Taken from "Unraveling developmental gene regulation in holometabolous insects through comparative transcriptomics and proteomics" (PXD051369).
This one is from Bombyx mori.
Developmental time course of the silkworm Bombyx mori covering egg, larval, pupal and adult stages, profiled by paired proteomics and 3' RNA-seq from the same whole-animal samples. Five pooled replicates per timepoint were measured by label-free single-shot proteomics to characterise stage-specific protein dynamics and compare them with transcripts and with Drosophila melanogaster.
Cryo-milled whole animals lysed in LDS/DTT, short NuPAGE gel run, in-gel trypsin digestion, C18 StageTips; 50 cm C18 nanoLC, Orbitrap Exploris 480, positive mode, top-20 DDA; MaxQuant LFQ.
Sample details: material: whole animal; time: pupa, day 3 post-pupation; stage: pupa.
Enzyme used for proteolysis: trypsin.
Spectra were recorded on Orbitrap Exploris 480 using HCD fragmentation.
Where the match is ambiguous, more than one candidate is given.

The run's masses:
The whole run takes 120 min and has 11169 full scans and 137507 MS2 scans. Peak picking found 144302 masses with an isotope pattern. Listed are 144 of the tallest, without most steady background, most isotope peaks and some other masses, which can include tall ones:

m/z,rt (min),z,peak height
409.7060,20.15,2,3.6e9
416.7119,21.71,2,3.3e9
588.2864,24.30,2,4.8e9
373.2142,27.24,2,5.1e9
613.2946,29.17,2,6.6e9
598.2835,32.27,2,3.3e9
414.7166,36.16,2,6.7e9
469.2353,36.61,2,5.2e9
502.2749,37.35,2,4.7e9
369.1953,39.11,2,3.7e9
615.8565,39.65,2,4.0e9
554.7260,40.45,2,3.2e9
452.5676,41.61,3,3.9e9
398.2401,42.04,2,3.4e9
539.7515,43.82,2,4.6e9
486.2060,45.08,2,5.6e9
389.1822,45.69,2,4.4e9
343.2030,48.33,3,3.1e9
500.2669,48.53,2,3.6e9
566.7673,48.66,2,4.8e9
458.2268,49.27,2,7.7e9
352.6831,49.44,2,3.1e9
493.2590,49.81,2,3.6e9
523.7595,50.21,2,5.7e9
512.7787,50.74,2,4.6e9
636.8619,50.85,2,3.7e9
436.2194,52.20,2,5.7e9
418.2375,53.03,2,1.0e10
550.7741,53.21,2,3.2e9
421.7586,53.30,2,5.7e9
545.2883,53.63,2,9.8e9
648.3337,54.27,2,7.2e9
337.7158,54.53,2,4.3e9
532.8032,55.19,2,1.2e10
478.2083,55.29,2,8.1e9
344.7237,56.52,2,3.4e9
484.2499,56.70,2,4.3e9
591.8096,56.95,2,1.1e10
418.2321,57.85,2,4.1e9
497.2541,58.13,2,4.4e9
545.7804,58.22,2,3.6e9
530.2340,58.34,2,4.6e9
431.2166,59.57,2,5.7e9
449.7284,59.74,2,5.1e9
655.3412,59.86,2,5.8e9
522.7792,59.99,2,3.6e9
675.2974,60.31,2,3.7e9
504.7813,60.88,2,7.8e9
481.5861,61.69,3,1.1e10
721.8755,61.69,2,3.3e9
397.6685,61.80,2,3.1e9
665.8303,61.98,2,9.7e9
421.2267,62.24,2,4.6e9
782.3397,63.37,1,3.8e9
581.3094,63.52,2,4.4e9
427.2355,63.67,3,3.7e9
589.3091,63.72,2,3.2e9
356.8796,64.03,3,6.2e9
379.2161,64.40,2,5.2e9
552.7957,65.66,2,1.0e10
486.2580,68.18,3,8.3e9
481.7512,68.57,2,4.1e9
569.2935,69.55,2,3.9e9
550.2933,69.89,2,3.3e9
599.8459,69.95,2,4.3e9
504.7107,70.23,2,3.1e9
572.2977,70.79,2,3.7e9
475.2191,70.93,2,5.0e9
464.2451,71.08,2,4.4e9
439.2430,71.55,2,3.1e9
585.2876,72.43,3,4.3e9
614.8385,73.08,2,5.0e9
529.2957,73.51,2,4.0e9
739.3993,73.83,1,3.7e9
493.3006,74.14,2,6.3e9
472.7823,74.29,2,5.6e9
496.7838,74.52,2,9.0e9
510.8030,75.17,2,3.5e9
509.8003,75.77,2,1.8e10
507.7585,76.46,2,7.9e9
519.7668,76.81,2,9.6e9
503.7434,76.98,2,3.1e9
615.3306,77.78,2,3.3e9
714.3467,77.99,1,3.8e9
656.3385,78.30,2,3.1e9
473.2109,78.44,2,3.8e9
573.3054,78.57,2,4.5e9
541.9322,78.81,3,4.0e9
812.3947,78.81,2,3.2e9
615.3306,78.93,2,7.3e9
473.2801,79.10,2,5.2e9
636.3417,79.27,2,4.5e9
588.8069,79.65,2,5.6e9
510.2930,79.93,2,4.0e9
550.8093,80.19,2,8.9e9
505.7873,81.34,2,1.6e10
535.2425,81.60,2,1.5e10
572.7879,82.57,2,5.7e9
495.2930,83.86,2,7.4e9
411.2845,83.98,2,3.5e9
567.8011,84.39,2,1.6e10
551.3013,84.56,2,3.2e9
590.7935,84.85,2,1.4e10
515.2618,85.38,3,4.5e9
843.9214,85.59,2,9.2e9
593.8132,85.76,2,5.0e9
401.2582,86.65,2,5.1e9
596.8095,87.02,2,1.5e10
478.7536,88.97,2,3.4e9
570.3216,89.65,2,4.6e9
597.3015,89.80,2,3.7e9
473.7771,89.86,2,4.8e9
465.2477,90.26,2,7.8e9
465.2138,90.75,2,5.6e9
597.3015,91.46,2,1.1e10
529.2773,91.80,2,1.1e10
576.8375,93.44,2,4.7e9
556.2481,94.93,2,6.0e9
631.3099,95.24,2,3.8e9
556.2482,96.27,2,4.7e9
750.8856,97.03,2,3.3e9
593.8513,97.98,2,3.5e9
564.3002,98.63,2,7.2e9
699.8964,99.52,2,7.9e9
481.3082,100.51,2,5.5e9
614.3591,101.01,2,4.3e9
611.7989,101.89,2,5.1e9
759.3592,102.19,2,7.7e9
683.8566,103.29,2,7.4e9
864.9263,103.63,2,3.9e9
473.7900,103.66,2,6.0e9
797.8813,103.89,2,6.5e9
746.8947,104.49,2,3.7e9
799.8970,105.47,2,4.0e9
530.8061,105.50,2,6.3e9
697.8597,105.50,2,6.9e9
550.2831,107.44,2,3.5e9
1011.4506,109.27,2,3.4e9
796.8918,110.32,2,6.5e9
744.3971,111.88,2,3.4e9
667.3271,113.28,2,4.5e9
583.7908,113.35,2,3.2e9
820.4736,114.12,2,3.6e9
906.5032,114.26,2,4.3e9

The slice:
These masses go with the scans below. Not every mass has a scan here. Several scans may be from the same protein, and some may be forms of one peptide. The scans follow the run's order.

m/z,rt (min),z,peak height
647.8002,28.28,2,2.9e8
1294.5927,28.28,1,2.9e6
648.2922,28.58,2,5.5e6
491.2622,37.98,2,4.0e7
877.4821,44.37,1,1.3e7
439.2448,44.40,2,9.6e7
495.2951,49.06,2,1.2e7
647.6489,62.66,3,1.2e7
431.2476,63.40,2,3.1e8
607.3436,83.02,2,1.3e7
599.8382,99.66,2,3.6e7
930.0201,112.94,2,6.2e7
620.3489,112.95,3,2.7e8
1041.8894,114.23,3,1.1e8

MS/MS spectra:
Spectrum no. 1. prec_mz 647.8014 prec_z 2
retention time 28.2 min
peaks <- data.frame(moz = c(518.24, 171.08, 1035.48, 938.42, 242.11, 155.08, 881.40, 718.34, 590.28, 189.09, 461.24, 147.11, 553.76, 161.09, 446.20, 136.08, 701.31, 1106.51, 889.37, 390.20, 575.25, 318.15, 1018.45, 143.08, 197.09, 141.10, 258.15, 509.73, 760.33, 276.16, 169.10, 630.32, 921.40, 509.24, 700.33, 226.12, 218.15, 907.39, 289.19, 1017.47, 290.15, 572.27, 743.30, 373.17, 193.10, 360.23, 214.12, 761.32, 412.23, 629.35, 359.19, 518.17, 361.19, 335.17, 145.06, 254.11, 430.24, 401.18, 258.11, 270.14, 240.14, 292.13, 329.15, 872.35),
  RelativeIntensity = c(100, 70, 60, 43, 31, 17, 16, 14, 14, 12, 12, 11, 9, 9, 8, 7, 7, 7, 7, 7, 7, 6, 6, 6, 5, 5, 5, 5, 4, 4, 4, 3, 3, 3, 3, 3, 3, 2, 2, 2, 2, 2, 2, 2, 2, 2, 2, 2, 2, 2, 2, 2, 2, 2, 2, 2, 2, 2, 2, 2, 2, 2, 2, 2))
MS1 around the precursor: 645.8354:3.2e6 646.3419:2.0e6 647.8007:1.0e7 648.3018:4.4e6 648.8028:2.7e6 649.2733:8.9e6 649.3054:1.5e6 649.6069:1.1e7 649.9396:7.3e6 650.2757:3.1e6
Likeliest peptide: STAPGYQEANEK, confident, 99%
Interpreted peaks: imm Y at 136.08; int. AP-CO at 141.10; y1 at 147.11; int. PG at 155.08; a2 at 161.09; int. AP at 169.10; b2-H2O at 171.08; b2 at 189.09; int. APG at 226.12; b3-H2O at 242.11; int. QE at 258.11; y2-H2O at 258.15; int. TAP at 270.14; y2 at 276.16; int. YQ at 292.13; int. PGY at 318.15; int. QEA at 329.15; y3-NH3 at 373.17; y3 at 390.20; int. PGYQ at 446.20; y4 at 461.24; y9-H2O++ at 509.24; y9-NH3++ at 509.73; y9++ at 518.24; y10++ at 553.76; y5-H2O at 572.27; int. PGYQE at 575.25; y5 at 590.28; y6-H2O at 700.33; y6-NH3 at 701.31; y6 at 718.34; y7 at 881.40; y8-NH3 at 921.40; y8 at 938.42; y9-H2O at 1017.47; y9-NH3 at 1018.45; y9 at 1035.48; y10 at 1106.51

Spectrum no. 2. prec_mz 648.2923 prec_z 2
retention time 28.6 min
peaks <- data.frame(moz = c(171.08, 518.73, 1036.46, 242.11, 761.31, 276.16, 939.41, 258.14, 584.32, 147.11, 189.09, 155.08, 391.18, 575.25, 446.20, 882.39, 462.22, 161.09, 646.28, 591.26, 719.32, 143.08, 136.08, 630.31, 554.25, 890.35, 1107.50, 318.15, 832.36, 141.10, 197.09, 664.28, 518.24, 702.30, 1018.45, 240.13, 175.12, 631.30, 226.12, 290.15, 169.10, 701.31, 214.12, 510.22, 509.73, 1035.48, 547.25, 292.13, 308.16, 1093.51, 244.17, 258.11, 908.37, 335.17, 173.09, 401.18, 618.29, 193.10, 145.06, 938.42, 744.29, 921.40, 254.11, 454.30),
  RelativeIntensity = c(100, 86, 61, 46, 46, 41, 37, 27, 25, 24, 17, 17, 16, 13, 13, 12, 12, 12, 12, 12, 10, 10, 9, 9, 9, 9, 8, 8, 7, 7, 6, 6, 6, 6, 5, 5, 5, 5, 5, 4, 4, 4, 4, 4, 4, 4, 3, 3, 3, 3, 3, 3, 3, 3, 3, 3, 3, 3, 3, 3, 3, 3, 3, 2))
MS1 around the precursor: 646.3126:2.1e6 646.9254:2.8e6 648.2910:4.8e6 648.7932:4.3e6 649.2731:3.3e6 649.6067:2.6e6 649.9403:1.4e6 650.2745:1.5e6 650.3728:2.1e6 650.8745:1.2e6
Relative to scan 1, this peptide measures about 0.98 Da heavier. Recurring here: that scan's b2, y1 and y2. Shifted by that mass: that scan's y3 to 391.18, y4 to 462.22, y5 to 591.26, y6 to 719.32, y7 to 882.39.
Likeliest peptide: STAPGYQEAN[+0.9840]EK, confident, 99%
Interpreted peaks: imm Y at 136.08; int. AP-CO at 141.10; y1 at 147.11; int. PG at 155.08; a2 at 161.09; int. AP at 169.10; b2-H2O at 171.08; int. TA at 173.09; b2 at 189.09; int. APG at 226.12; b3-H2O at 242.11; int. QE at 258.11; y2-H2O at 258.14; y2 at 276.16; int. YQ at 292.13; int. PGY at 318.15; y3 at 391.18; int. PGYQ at 446.20; y4 at 462.22; y9-H2O++ at 509.73; y9-NH3++ at 510.22; y9++ at 518.73; y10++ at 554.25; int. PGYQE at 575.25; y5 at 591.26; int. PGYQEA at 646.28; y6-H2O at 701.31; y6-NH3 at 702.30; y6 at 719.32; y7 at 882.39; y8-H2O at 921.40; y8 at 939.41; y9-H2O at 1018.45; y9 at 1036.46; y10 at 1107.50

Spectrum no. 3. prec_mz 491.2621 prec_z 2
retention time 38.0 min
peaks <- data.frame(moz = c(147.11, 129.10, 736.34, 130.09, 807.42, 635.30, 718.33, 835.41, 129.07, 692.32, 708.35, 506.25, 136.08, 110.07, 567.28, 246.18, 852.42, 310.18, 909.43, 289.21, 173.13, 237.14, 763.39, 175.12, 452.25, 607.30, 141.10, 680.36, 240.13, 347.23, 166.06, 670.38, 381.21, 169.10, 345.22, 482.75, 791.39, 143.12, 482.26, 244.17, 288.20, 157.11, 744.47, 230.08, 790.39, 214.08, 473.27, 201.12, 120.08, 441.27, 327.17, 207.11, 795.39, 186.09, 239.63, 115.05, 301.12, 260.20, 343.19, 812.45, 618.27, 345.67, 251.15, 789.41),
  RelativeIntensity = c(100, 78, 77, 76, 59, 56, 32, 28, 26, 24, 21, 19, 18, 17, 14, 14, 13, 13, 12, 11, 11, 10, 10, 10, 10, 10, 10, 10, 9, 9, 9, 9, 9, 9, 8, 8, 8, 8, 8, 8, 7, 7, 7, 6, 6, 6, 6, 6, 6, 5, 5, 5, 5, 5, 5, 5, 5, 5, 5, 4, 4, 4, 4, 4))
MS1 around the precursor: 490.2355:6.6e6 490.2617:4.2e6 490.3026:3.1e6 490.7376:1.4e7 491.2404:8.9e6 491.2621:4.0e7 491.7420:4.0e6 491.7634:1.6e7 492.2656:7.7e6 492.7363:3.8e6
Likeliest peptide: RWYETVK, confident, 99%
Interpreted peaks: y1-H2O at 129.10; y1-NH3 at 130.09; imm Y at 136.08; y1 at 147.11; int. TV-CO at 173.13; int. TV at 201.12; y2 at 246.18; b2 at 343.19; y3 at 347.23; precursor-H2O++ at 482.26; precursor-NH3++ at 482.75; b3 at 506.25; a4 at 607.30; b4-NH3 at 618.27; b4 at 635.30; a5 at 708.35; b5-H2O at 718.33; b5 at 736.34; a6 at 807.42; b6 at 835.41
Apparently also in the isolation window: AGGDLDAAYK [z=2] - b2 at 129.07; b3 at 186.09; b4 at 301.12; y2 at 310.18; y3 at 381.21; y4 at 452.25; y5 at 567.28; y6 at 680.36; y7 at 795.39; y9 at 909.43

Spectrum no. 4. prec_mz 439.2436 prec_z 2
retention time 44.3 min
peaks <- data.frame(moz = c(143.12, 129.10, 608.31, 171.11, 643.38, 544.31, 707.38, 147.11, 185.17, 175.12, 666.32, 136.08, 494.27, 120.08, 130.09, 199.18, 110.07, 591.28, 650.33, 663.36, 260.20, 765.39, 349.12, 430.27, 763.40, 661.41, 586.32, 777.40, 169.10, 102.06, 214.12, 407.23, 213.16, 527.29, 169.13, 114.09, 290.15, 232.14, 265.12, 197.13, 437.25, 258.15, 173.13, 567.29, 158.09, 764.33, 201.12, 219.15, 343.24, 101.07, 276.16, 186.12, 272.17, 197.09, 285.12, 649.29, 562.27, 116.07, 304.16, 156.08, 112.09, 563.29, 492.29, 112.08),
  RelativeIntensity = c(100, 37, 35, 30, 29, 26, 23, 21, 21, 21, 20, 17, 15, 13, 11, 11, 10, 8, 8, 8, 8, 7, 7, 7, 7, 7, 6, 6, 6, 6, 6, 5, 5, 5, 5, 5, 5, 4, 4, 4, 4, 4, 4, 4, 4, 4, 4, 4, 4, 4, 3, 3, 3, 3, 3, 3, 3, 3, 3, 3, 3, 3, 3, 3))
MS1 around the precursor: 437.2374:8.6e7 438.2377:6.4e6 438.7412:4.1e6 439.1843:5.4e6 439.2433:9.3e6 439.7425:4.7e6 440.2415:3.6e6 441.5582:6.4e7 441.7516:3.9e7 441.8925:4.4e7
Likeliest peptide: GLVNSM[+15.9949]LK, confident, 99%
Interpreted peaks: y1-H2O at 129.10; y1-NH3 at 130.09; a2 at 143.12; y1 at 147.11; b2 at 171.11; y2 at 260.20; y3-CH4SO at 343.24; int. NSM[+15.9949] at 349.12; y3 at 407.23; y4-CH4SO at 430.27; y4 at 494.27; y5-CH4SO at 544.31; y5-NH3 at 591.28; y5 at 608.31; y6-CH4SO at 643.38; y6 at 707.38

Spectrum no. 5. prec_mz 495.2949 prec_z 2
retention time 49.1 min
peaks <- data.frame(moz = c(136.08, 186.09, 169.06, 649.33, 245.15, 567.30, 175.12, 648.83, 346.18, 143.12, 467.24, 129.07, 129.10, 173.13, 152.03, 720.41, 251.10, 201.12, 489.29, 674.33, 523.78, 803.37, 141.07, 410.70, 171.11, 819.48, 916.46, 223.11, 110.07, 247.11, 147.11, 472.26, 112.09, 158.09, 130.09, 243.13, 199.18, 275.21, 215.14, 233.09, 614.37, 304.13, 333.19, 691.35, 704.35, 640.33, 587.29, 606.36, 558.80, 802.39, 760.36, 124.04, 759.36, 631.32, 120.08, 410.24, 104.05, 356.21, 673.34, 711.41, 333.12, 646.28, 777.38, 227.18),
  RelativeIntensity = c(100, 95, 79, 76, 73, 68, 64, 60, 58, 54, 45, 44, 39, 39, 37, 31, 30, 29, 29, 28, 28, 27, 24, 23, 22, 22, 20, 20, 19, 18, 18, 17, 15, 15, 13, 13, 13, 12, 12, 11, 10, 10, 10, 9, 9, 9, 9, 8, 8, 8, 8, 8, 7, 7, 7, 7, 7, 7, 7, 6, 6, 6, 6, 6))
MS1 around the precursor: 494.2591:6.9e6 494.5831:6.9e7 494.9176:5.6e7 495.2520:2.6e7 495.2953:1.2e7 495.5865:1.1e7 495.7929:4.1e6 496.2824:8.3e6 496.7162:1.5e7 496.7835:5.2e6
Compared with scan 4, the neutral mass is about 112.10 Da heavier. The peaks in common include that scan's b2 and y1. Moved by the same mass: scan 4's y4 to 606.36 (y5 here), y5 to 720.41 (y6 here), y6 to 819.48 (y7 here).
Likeliest peptide: GLVNSMLKK, fairly confident, 90%
Interpreted peaks: imm M at 104.05; y1-H2O at 129.10; y1-NH3 at 130.09; a2 at 143.12; y1 at 147.11; b2 at 171.11; y2 at 275.21; y7++ at 410.24; y5 at 606.36; y6 at 720.41; y7 at 819.48

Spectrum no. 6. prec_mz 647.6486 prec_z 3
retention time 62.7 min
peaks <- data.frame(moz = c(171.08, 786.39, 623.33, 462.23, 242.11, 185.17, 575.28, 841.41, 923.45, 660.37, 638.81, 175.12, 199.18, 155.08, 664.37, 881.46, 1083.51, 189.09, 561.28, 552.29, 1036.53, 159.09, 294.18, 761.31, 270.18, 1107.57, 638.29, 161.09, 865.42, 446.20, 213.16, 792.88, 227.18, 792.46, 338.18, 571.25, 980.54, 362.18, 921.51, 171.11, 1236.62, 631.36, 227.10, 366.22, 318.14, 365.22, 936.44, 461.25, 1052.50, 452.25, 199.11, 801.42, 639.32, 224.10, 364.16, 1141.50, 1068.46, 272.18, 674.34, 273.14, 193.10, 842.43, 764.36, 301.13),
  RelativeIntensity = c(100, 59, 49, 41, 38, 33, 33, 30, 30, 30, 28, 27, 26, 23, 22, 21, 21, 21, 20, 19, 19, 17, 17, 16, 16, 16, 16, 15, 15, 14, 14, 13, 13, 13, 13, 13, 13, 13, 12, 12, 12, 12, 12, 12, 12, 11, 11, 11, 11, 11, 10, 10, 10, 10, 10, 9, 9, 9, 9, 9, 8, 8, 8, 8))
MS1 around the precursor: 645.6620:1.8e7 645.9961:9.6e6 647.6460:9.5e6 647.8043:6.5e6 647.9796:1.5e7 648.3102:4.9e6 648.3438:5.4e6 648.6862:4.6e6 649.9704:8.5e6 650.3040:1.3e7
Compared with scan 2, the neutral mass is about 645.35 Da heavier. Shared peaks include scan 2's b2. Shifted by that mass: that scan's y1 to 792.46 (y7 here), y2 to 921.51 (y8 here), y3 to 1036.53 (y9 here), y4 to 1107.57 (y10 here), y5 to 1236.62 (y11 here).
Likeliest peptide: STAPGYQEAN[+0.9840]EKGLEAFK, confident, 99%
Interpreted peaks: a2 at 161.09; b2-H2O at 171.08; b2 at 189.09; b3-H2O at 242.11; y2 at 294.18; int. PGY at 318.14; y3 at 365.22; int. PGYQ at 446.20; y8-H2O++ at 452.25; y8++ at 461.25; y15+++ at 561.28; y6 at 664.37; y13++ at 764.36; y7 at 792.46; y14++ at 792.88; y15++ at 841.41; y8 at 921.51; y9 at 1036.53; y10 at 1107.57; y11 at 1236.62

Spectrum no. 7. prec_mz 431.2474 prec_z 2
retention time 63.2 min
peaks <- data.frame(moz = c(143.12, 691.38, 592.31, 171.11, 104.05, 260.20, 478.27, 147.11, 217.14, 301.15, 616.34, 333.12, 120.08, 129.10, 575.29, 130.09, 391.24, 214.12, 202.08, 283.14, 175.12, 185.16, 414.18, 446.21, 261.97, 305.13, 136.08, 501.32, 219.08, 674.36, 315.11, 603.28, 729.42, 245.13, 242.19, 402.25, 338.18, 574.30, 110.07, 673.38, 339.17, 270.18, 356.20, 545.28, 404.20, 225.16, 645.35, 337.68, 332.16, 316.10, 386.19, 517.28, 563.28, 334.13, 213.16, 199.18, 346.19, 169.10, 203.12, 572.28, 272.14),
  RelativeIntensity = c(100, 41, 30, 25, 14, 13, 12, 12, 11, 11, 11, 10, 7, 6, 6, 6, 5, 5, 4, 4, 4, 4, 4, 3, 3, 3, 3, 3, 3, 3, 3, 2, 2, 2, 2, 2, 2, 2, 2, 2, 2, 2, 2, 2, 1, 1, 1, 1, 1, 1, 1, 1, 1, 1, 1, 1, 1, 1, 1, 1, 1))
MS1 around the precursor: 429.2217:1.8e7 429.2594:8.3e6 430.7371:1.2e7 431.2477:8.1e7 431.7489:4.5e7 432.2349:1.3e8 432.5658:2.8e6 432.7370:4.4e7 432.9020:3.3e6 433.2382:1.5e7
Relative to scan 4, the neutral mass is about 15.99 Da lighter. Shared peaks include scan 4's b2, y1 and y2. Shifted by that mass: that scan's y3 to 391.24, y4 to 478.27, y5 to 592.31, y6 to 691.38.
Likeliest peptide: GLVNSMLK, confident, 99%
Interpreted peaks: imm M at 104.05; y1-H2O at 129.10; y1-NH3 at 130.09; a2 at 143.12; y1 at 147.11; b2 at 171.11; int. LV-CO at 185.16; int. NS at 202.08; int. LV at 213.16; int. VN at 214.12; int. SM at 219.08; a3 at 242.19; y2 at 260.20; b3 at 270.18; int. VNS-H2O at 283.14; int. VNS at 301.15; int. NSM-H2O at 315.11; int. SML at 332.16; int. NSM at 333.12; y6-NH3++ at 337.68; y6++ at 346.19; y3 at 391.24; int. NSML at 446.21; y4 at 478.27; y5-H2O at 574.30; y5-NH3 at 575.29; y5 at 592.31; y6-H2O at 673.38; y6-NH3 at 674.36; y6 at 691.38
Apparently also in the isolation window: MIDVLNR [z=2] - y1 at 175.12; b2 at 245.13; y3 at 402.25; y4 at 501.32; y5 at 616.34; y6 at 729.42

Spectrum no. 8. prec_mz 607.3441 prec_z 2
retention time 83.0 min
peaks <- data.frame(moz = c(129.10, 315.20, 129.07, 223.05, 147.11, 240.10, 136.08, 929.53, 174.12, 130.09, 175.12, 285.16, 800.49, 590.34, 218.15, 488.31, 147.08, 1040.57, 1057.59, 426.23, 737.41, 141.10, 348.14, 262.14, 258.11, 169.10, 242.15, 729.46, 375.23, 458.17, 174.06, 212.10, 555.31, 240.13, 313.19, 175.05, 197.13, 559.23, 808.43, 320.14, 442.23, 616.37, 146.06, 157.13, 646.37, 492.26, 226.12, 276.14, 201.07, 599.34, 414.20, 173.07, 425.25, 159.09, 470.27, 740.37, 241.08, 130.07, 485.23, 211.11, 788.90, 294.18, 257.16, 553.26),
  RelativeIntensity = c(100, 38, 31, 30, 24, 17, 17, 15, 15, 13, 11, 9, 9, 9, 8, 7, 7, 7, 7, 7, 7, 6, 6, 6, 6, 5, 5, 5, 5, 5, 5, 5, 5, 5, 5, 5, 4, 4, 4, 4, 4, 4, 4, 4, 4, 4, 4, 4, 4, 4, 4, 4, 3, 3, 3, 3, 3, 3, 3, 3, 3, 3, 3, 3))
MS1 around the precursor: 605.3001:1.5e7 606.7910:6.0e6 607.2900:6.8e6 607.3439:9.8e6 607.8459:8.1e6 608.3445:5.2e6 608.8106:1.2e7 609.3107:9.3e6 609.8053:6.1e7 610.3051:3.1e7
Likeliest peptide: [+57.0215]-VQEALQLLDK, fairly confident, 90%
Interpreted peaks: a1 at 129.10; y1-NH3 at 130.09; y1 at 147.11; a2 at 257.16; y2 at 262.14; b2 at 285.16; int. ALQ at 313.19; y3 at 375.23; b3 at 414.20; int. QEAL at 442.23; b4 at 485.23; y4 at 488.31; y5-NH3 at 599.34; y5 at 616.37; y6 at 729.46; y7 at 800.49; y8 at 929.53; y9-NH3 at 1040.57; y9 at 1057.59

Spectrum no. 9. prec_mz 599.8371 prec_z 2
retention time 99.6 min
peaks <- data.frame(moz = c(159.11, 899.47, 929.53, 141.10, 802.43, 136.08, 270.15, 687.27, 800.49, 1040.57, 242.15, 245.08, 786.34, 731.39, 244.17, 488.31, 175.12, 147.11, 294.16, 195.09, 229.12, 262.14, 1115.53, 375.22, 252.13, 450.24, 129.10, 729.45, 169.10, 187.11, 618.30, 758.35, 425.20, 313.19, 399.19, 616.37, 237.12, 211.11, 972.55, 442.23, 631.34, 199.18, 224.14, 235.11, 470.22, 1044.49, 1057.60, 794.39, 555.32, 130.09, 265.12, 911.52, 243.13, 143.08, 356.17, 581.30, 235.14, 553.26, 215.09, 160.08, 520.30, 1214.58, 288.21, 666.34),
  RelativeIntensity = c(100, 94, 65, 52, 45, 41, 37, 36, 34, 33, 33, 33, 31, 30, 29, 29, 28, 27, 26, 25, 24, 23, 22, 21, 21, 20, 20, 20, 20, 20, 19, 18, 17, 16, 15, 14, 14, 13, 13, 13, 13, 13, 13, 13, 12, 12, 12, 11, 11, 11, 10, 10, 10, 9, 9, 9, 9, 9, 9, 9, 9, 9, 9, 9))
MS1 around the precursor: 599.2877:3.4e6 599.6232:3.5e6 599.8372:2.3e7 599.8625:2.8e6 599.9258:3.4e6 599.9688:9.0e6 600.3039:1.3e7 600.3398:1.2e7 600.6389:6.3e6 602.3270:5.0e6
Compared with scan 8, this peptide measures about 15.01 Da lighter. Shared peaks include scan 8's y2, y3, y4, y5, y6, y7, y8 and y9. Moved by the same mass: scan 8's b2 to 270.15, b3 to 399.19, b4 to 470.22.
Likeliest peptide: [+42.0106]-VQEALQLLDK, fairly confident, 85%
Interpreted peaks: y1-H2O at 129.10; y1-NH3 at 130.09; y1 at 147.11; a2 at 242.15; b2-H2O at 252.13; y2 at 262.14; b2 at 270.15; int. ALQ at 313.19; y3 at 375.22; b3 at 399.19; a4 at 442.23; b4 at 470.22; y4 at 488.31; y9-H2O++ at 520.30; y5 at 616.37; y6 at 729.45; y7 at 800.49; y8-H2O at 911.52; y8 at 929.53; y9-NH3 at 1040.57; y9 at 1057.60

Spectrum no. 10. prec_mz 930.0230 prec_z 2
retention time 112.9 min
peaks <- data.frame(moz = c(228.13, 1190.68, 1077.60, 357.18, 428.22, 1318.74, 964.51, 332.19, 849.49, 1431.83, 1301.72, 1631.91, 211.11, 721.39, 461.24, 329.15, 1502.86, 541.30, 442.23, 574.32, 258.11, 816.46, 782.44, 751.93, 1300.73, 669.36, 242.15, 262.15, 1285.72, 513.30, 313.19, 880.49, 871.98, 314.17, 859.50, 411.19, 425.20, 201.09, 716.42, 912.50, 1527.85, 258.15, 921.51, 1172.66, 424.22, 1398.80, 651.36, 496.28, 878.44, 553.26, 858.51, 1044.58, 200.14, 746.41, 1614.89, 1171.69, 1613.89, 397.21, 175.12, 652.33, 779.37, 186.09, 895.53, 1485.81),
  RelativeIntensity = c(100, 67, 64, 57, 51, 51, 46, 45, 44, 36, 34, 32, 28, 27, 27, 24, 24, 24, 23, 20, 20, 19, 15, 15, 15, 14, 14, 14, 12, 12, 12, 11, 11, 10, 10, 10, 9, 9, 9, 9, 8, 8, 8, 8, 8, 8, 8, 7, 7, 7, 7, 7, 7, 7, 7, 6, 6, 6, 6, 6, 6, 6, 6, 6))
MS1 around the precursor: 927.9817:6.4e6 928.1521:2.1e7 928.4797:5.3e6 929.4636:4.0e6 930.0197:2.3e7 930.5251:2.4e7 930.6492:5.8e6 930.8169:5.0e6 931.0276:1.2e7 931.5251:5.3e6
Likeliest peptide: VQEALQLLDKFLEGQK, confident, 99%
Interpreted peaks: int. GQ at 186.09; a2 at 200.14; int. EA at 201.09; b2-NH3 at 211.11; b2 at 228.13; int. LQ at 242.15; int. QE at 258.11; y2-NH3 at 258.15; int. ALQ at 313.19; int. EAL at 314.17; int. QEA at 329.15; y3 at 332.19; b3 at 357.18; b4-NH3 at 411.19; b4 at 428.22; int. QEAL at 442.23; y4 at 461.24; a5 at 513.30; b5 at 541.30; y5 at 574.32; y11-NH3++ at 651.36; b6-NH3 at 652.33; b6 at 669.36; y12++ at 716.42; y6 at 721.39; y13++ at 751.93; b7 at 782.44; y14++ at 816.46; y7 at 849.49; y15-NH3++ at 871.98; y15++ at 880.49; b8 at 895.53; precursor-NH3++ at 921.51; y8 at 964.51; y9 at 1077.60; y10-H2O at 1172.66; y10 at 1190.68; b11 at 1285.72; y11-H2O at 1300.73; y11-NH3 at 1301.72; y11 at 1318.74; b12 at 1398.80; y12 at 1431.83; y13 at 1502.86; b13 at 1527.85; y14-H2O at 1613.89; y14-NH3 at 1614.89; y14 at 1631.91

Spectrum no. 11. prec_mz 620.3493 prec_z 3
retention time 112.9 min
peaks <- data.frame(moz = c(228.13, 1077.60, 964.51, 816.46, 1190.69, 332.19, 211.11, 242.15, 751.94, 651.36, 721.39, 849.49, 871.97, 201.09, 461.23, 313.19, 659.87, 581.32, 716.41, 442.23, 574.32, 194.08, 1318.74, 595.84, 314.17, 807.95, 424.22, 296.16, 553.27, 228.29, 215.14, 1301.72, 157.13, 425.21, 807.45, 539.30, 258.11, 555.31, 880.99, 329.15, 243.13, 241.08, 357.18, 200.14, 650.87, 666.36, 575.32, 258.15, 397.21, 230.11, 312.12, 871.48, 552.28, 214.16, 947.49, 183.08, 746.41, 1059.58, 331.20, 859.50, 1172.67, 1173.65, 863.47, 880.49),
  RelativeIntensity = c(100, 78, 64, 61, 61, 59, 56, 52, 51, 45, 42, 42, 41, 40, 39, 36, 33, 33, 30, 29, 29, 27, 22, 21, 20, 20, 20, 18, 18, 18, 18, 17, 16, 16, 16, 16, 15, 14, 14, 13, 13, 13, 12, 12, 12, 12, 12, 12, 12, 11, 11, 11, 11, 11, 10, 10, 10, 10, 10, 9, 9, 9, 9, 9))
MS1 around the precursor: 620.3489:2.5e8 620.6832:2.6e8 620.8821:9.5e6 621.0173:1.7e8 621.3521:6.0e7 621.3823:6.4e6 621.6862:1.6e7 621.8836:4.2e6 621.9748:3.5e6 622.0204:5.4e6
The same neutral mass as scan 10, at another charge and at about the same time. Shared peaks include scan 10's y8, y9, y10, y11, y12++, y13++, y14++ and y15++.
Likeliest peptide: VQEALQLLDKFLEGQK, confident, 99%
Interpreted peaks: int. EA-H2O at 183.08; a2 at 200.14; int. EA at 201.09; b2-NH3 at 211.11; int. LQ-CO at 214.16; int. LE-CO at 215.14; b2 at 228.13; int. QE-CO at 230.11; int. LQ at 242.15; int. LE at 243.13; int. QE at 258.11; y2-NH3 at 258.15; int. EAL-H2O at 296.16; int. ALQ at 313.19; int. EAL at 314.17; int. QEA at 329.15; y3 at 332.19; b3 at 357.18; int. QEAL at 442.23; y4 at 461.23; y9++ at 539.30; y5 at 574.32; y10++ at 595.84; y11-H2O++ at 650.87; y11-NH3++ at 651.36; y11++ at 659.87; y12++ at 716.41; y6 at 721.39; y13++ at 751.94; y14-H2O++ at 807.45; y14-NH3++ at 807.95; y14++ at 816.46; y7 at 849.49; y15-H2O++ at 871.48; y15-NH3++ at 871.97; y15++ at 880.49; y15++ isotope at 880.99; y8-NH3 at 947.49; y8 at 964.51; y9-H2O at 1059.58; y9 at 1077.60; y10-H2O at 1172.67; y10-NH3 at 1173.65; y10 at 1190.69; y11-NH3 at 1301.72; y11 at 1318.74

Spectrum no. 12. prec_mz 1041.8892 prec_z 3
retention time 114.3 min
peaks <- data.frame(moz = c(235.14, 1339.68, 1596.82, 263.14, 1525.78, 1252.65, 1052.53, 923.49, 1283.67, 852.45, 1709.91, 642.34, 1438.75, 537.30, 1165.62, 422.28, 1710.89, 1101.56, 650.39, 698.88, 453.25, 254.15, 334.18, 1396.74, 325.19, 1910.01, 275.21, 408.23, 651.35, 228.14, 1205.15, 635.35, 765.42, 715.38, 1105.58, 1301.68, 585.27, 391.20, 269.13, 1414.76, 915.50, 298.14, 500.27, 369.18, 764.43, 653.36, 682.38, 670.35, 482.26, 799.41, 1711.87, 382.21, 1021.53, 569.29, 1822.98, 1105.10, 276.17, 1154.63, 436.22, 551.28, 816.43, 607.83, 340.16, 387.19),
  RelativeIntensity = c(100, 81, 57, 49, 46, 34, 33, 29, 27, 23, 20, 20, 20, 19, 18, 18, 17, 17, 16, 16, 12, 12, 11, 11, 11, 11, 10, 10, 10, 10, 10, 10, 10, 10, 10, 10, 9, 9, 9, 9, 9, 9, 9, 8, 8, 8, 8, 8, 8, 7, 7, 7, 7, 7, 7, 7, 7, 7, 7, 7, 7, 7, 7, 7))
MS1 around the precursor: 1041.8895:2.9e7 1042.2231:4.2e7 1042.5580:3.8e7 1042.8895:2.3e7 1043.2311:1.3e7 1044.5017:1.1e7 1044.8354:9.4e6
Likeliest peptide: YVAGPNLTVADLSLIASVSSLEASDIDFKK, confident, 99%
Interpreted peaks: int. NL at 228.14; a2 at 235.14; b2 at 263.14; int. GPN at 269.13; y2 at 275.21; int. FK at 276.17; int. PNL at 325.19; b3 at 334.18; int. GPNL at 382.21; int. TVAD at 387.19; b4 at 391.20; y3 at 422.28; y4 at 537.30; b6-NH3 at 585.27; y5 at 650.39; b7 at 715.38; y6 at 765.42; b8 at 816.43; y7 at 852.45; b9 at 915.50; y8 at 923.49; y9 at 1052.53; b11 at 1101.56; y21++ at 1105.10; y22++ at 1154.63; y10 at 1165.62; y23++ at 1205.15; y11 at 1252.65; b13-H2O at 1283.67; b13 at 1301.68; y12 at 1339.68; b14-H2O at 1396.74; b14 at 1414.76; y13 at 1438.75; y14 at 1525.78; y15 at 1596.82; y16 at 1709.91; y17 at 1822.98; y18 at 1910.01

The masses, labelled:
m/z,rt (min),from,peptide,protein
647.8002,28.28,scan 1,STAPGYQEANEK,GST delta
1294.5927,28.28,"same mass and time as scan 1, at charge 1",STAPGYQEANEK,GST delta
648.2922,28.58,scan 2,STAPGYQEAN[+0.9840]EK,GST delta
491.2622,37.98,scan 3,RWYETVK,GST delta
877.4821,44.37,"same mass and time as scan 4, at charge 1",GLVNSM[+15.9949]LK,GST delta
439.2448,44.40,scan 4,GLVNSM[+15.9949]LK,GST delta
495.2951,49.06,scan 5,GLVNSMLKK,GST delta
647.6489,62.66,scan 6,STAPGYQEAN[+0.9840]EKGLEAFK,GST delta
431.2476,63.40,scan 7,GLVNSMLK,GST delta
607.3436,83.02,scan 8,[+57.0215]-VQEALQLLDK,GST delta
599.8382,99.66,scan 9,[+42.0106]-VQEALQLLDK,GST delta
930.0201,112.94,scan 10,VQEALQLLDKFLEGQK,GST delta
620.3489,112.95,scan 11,VQEALQLLDKFLEGQK,GST delta
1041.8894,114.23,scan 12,YVAGPNLTVADLSLIASVSSLEASDIDFKK,GST delta

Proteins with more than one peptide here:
- Scans 1, 2, 3, 4, 5, 6, 7, 8, 9, 10, 11 and 12: 8 peptides of Glutathione S-transferase delta (GST delta, Q60GK5). These scans cover residues 132-177 and 183-216 of its 216 residues.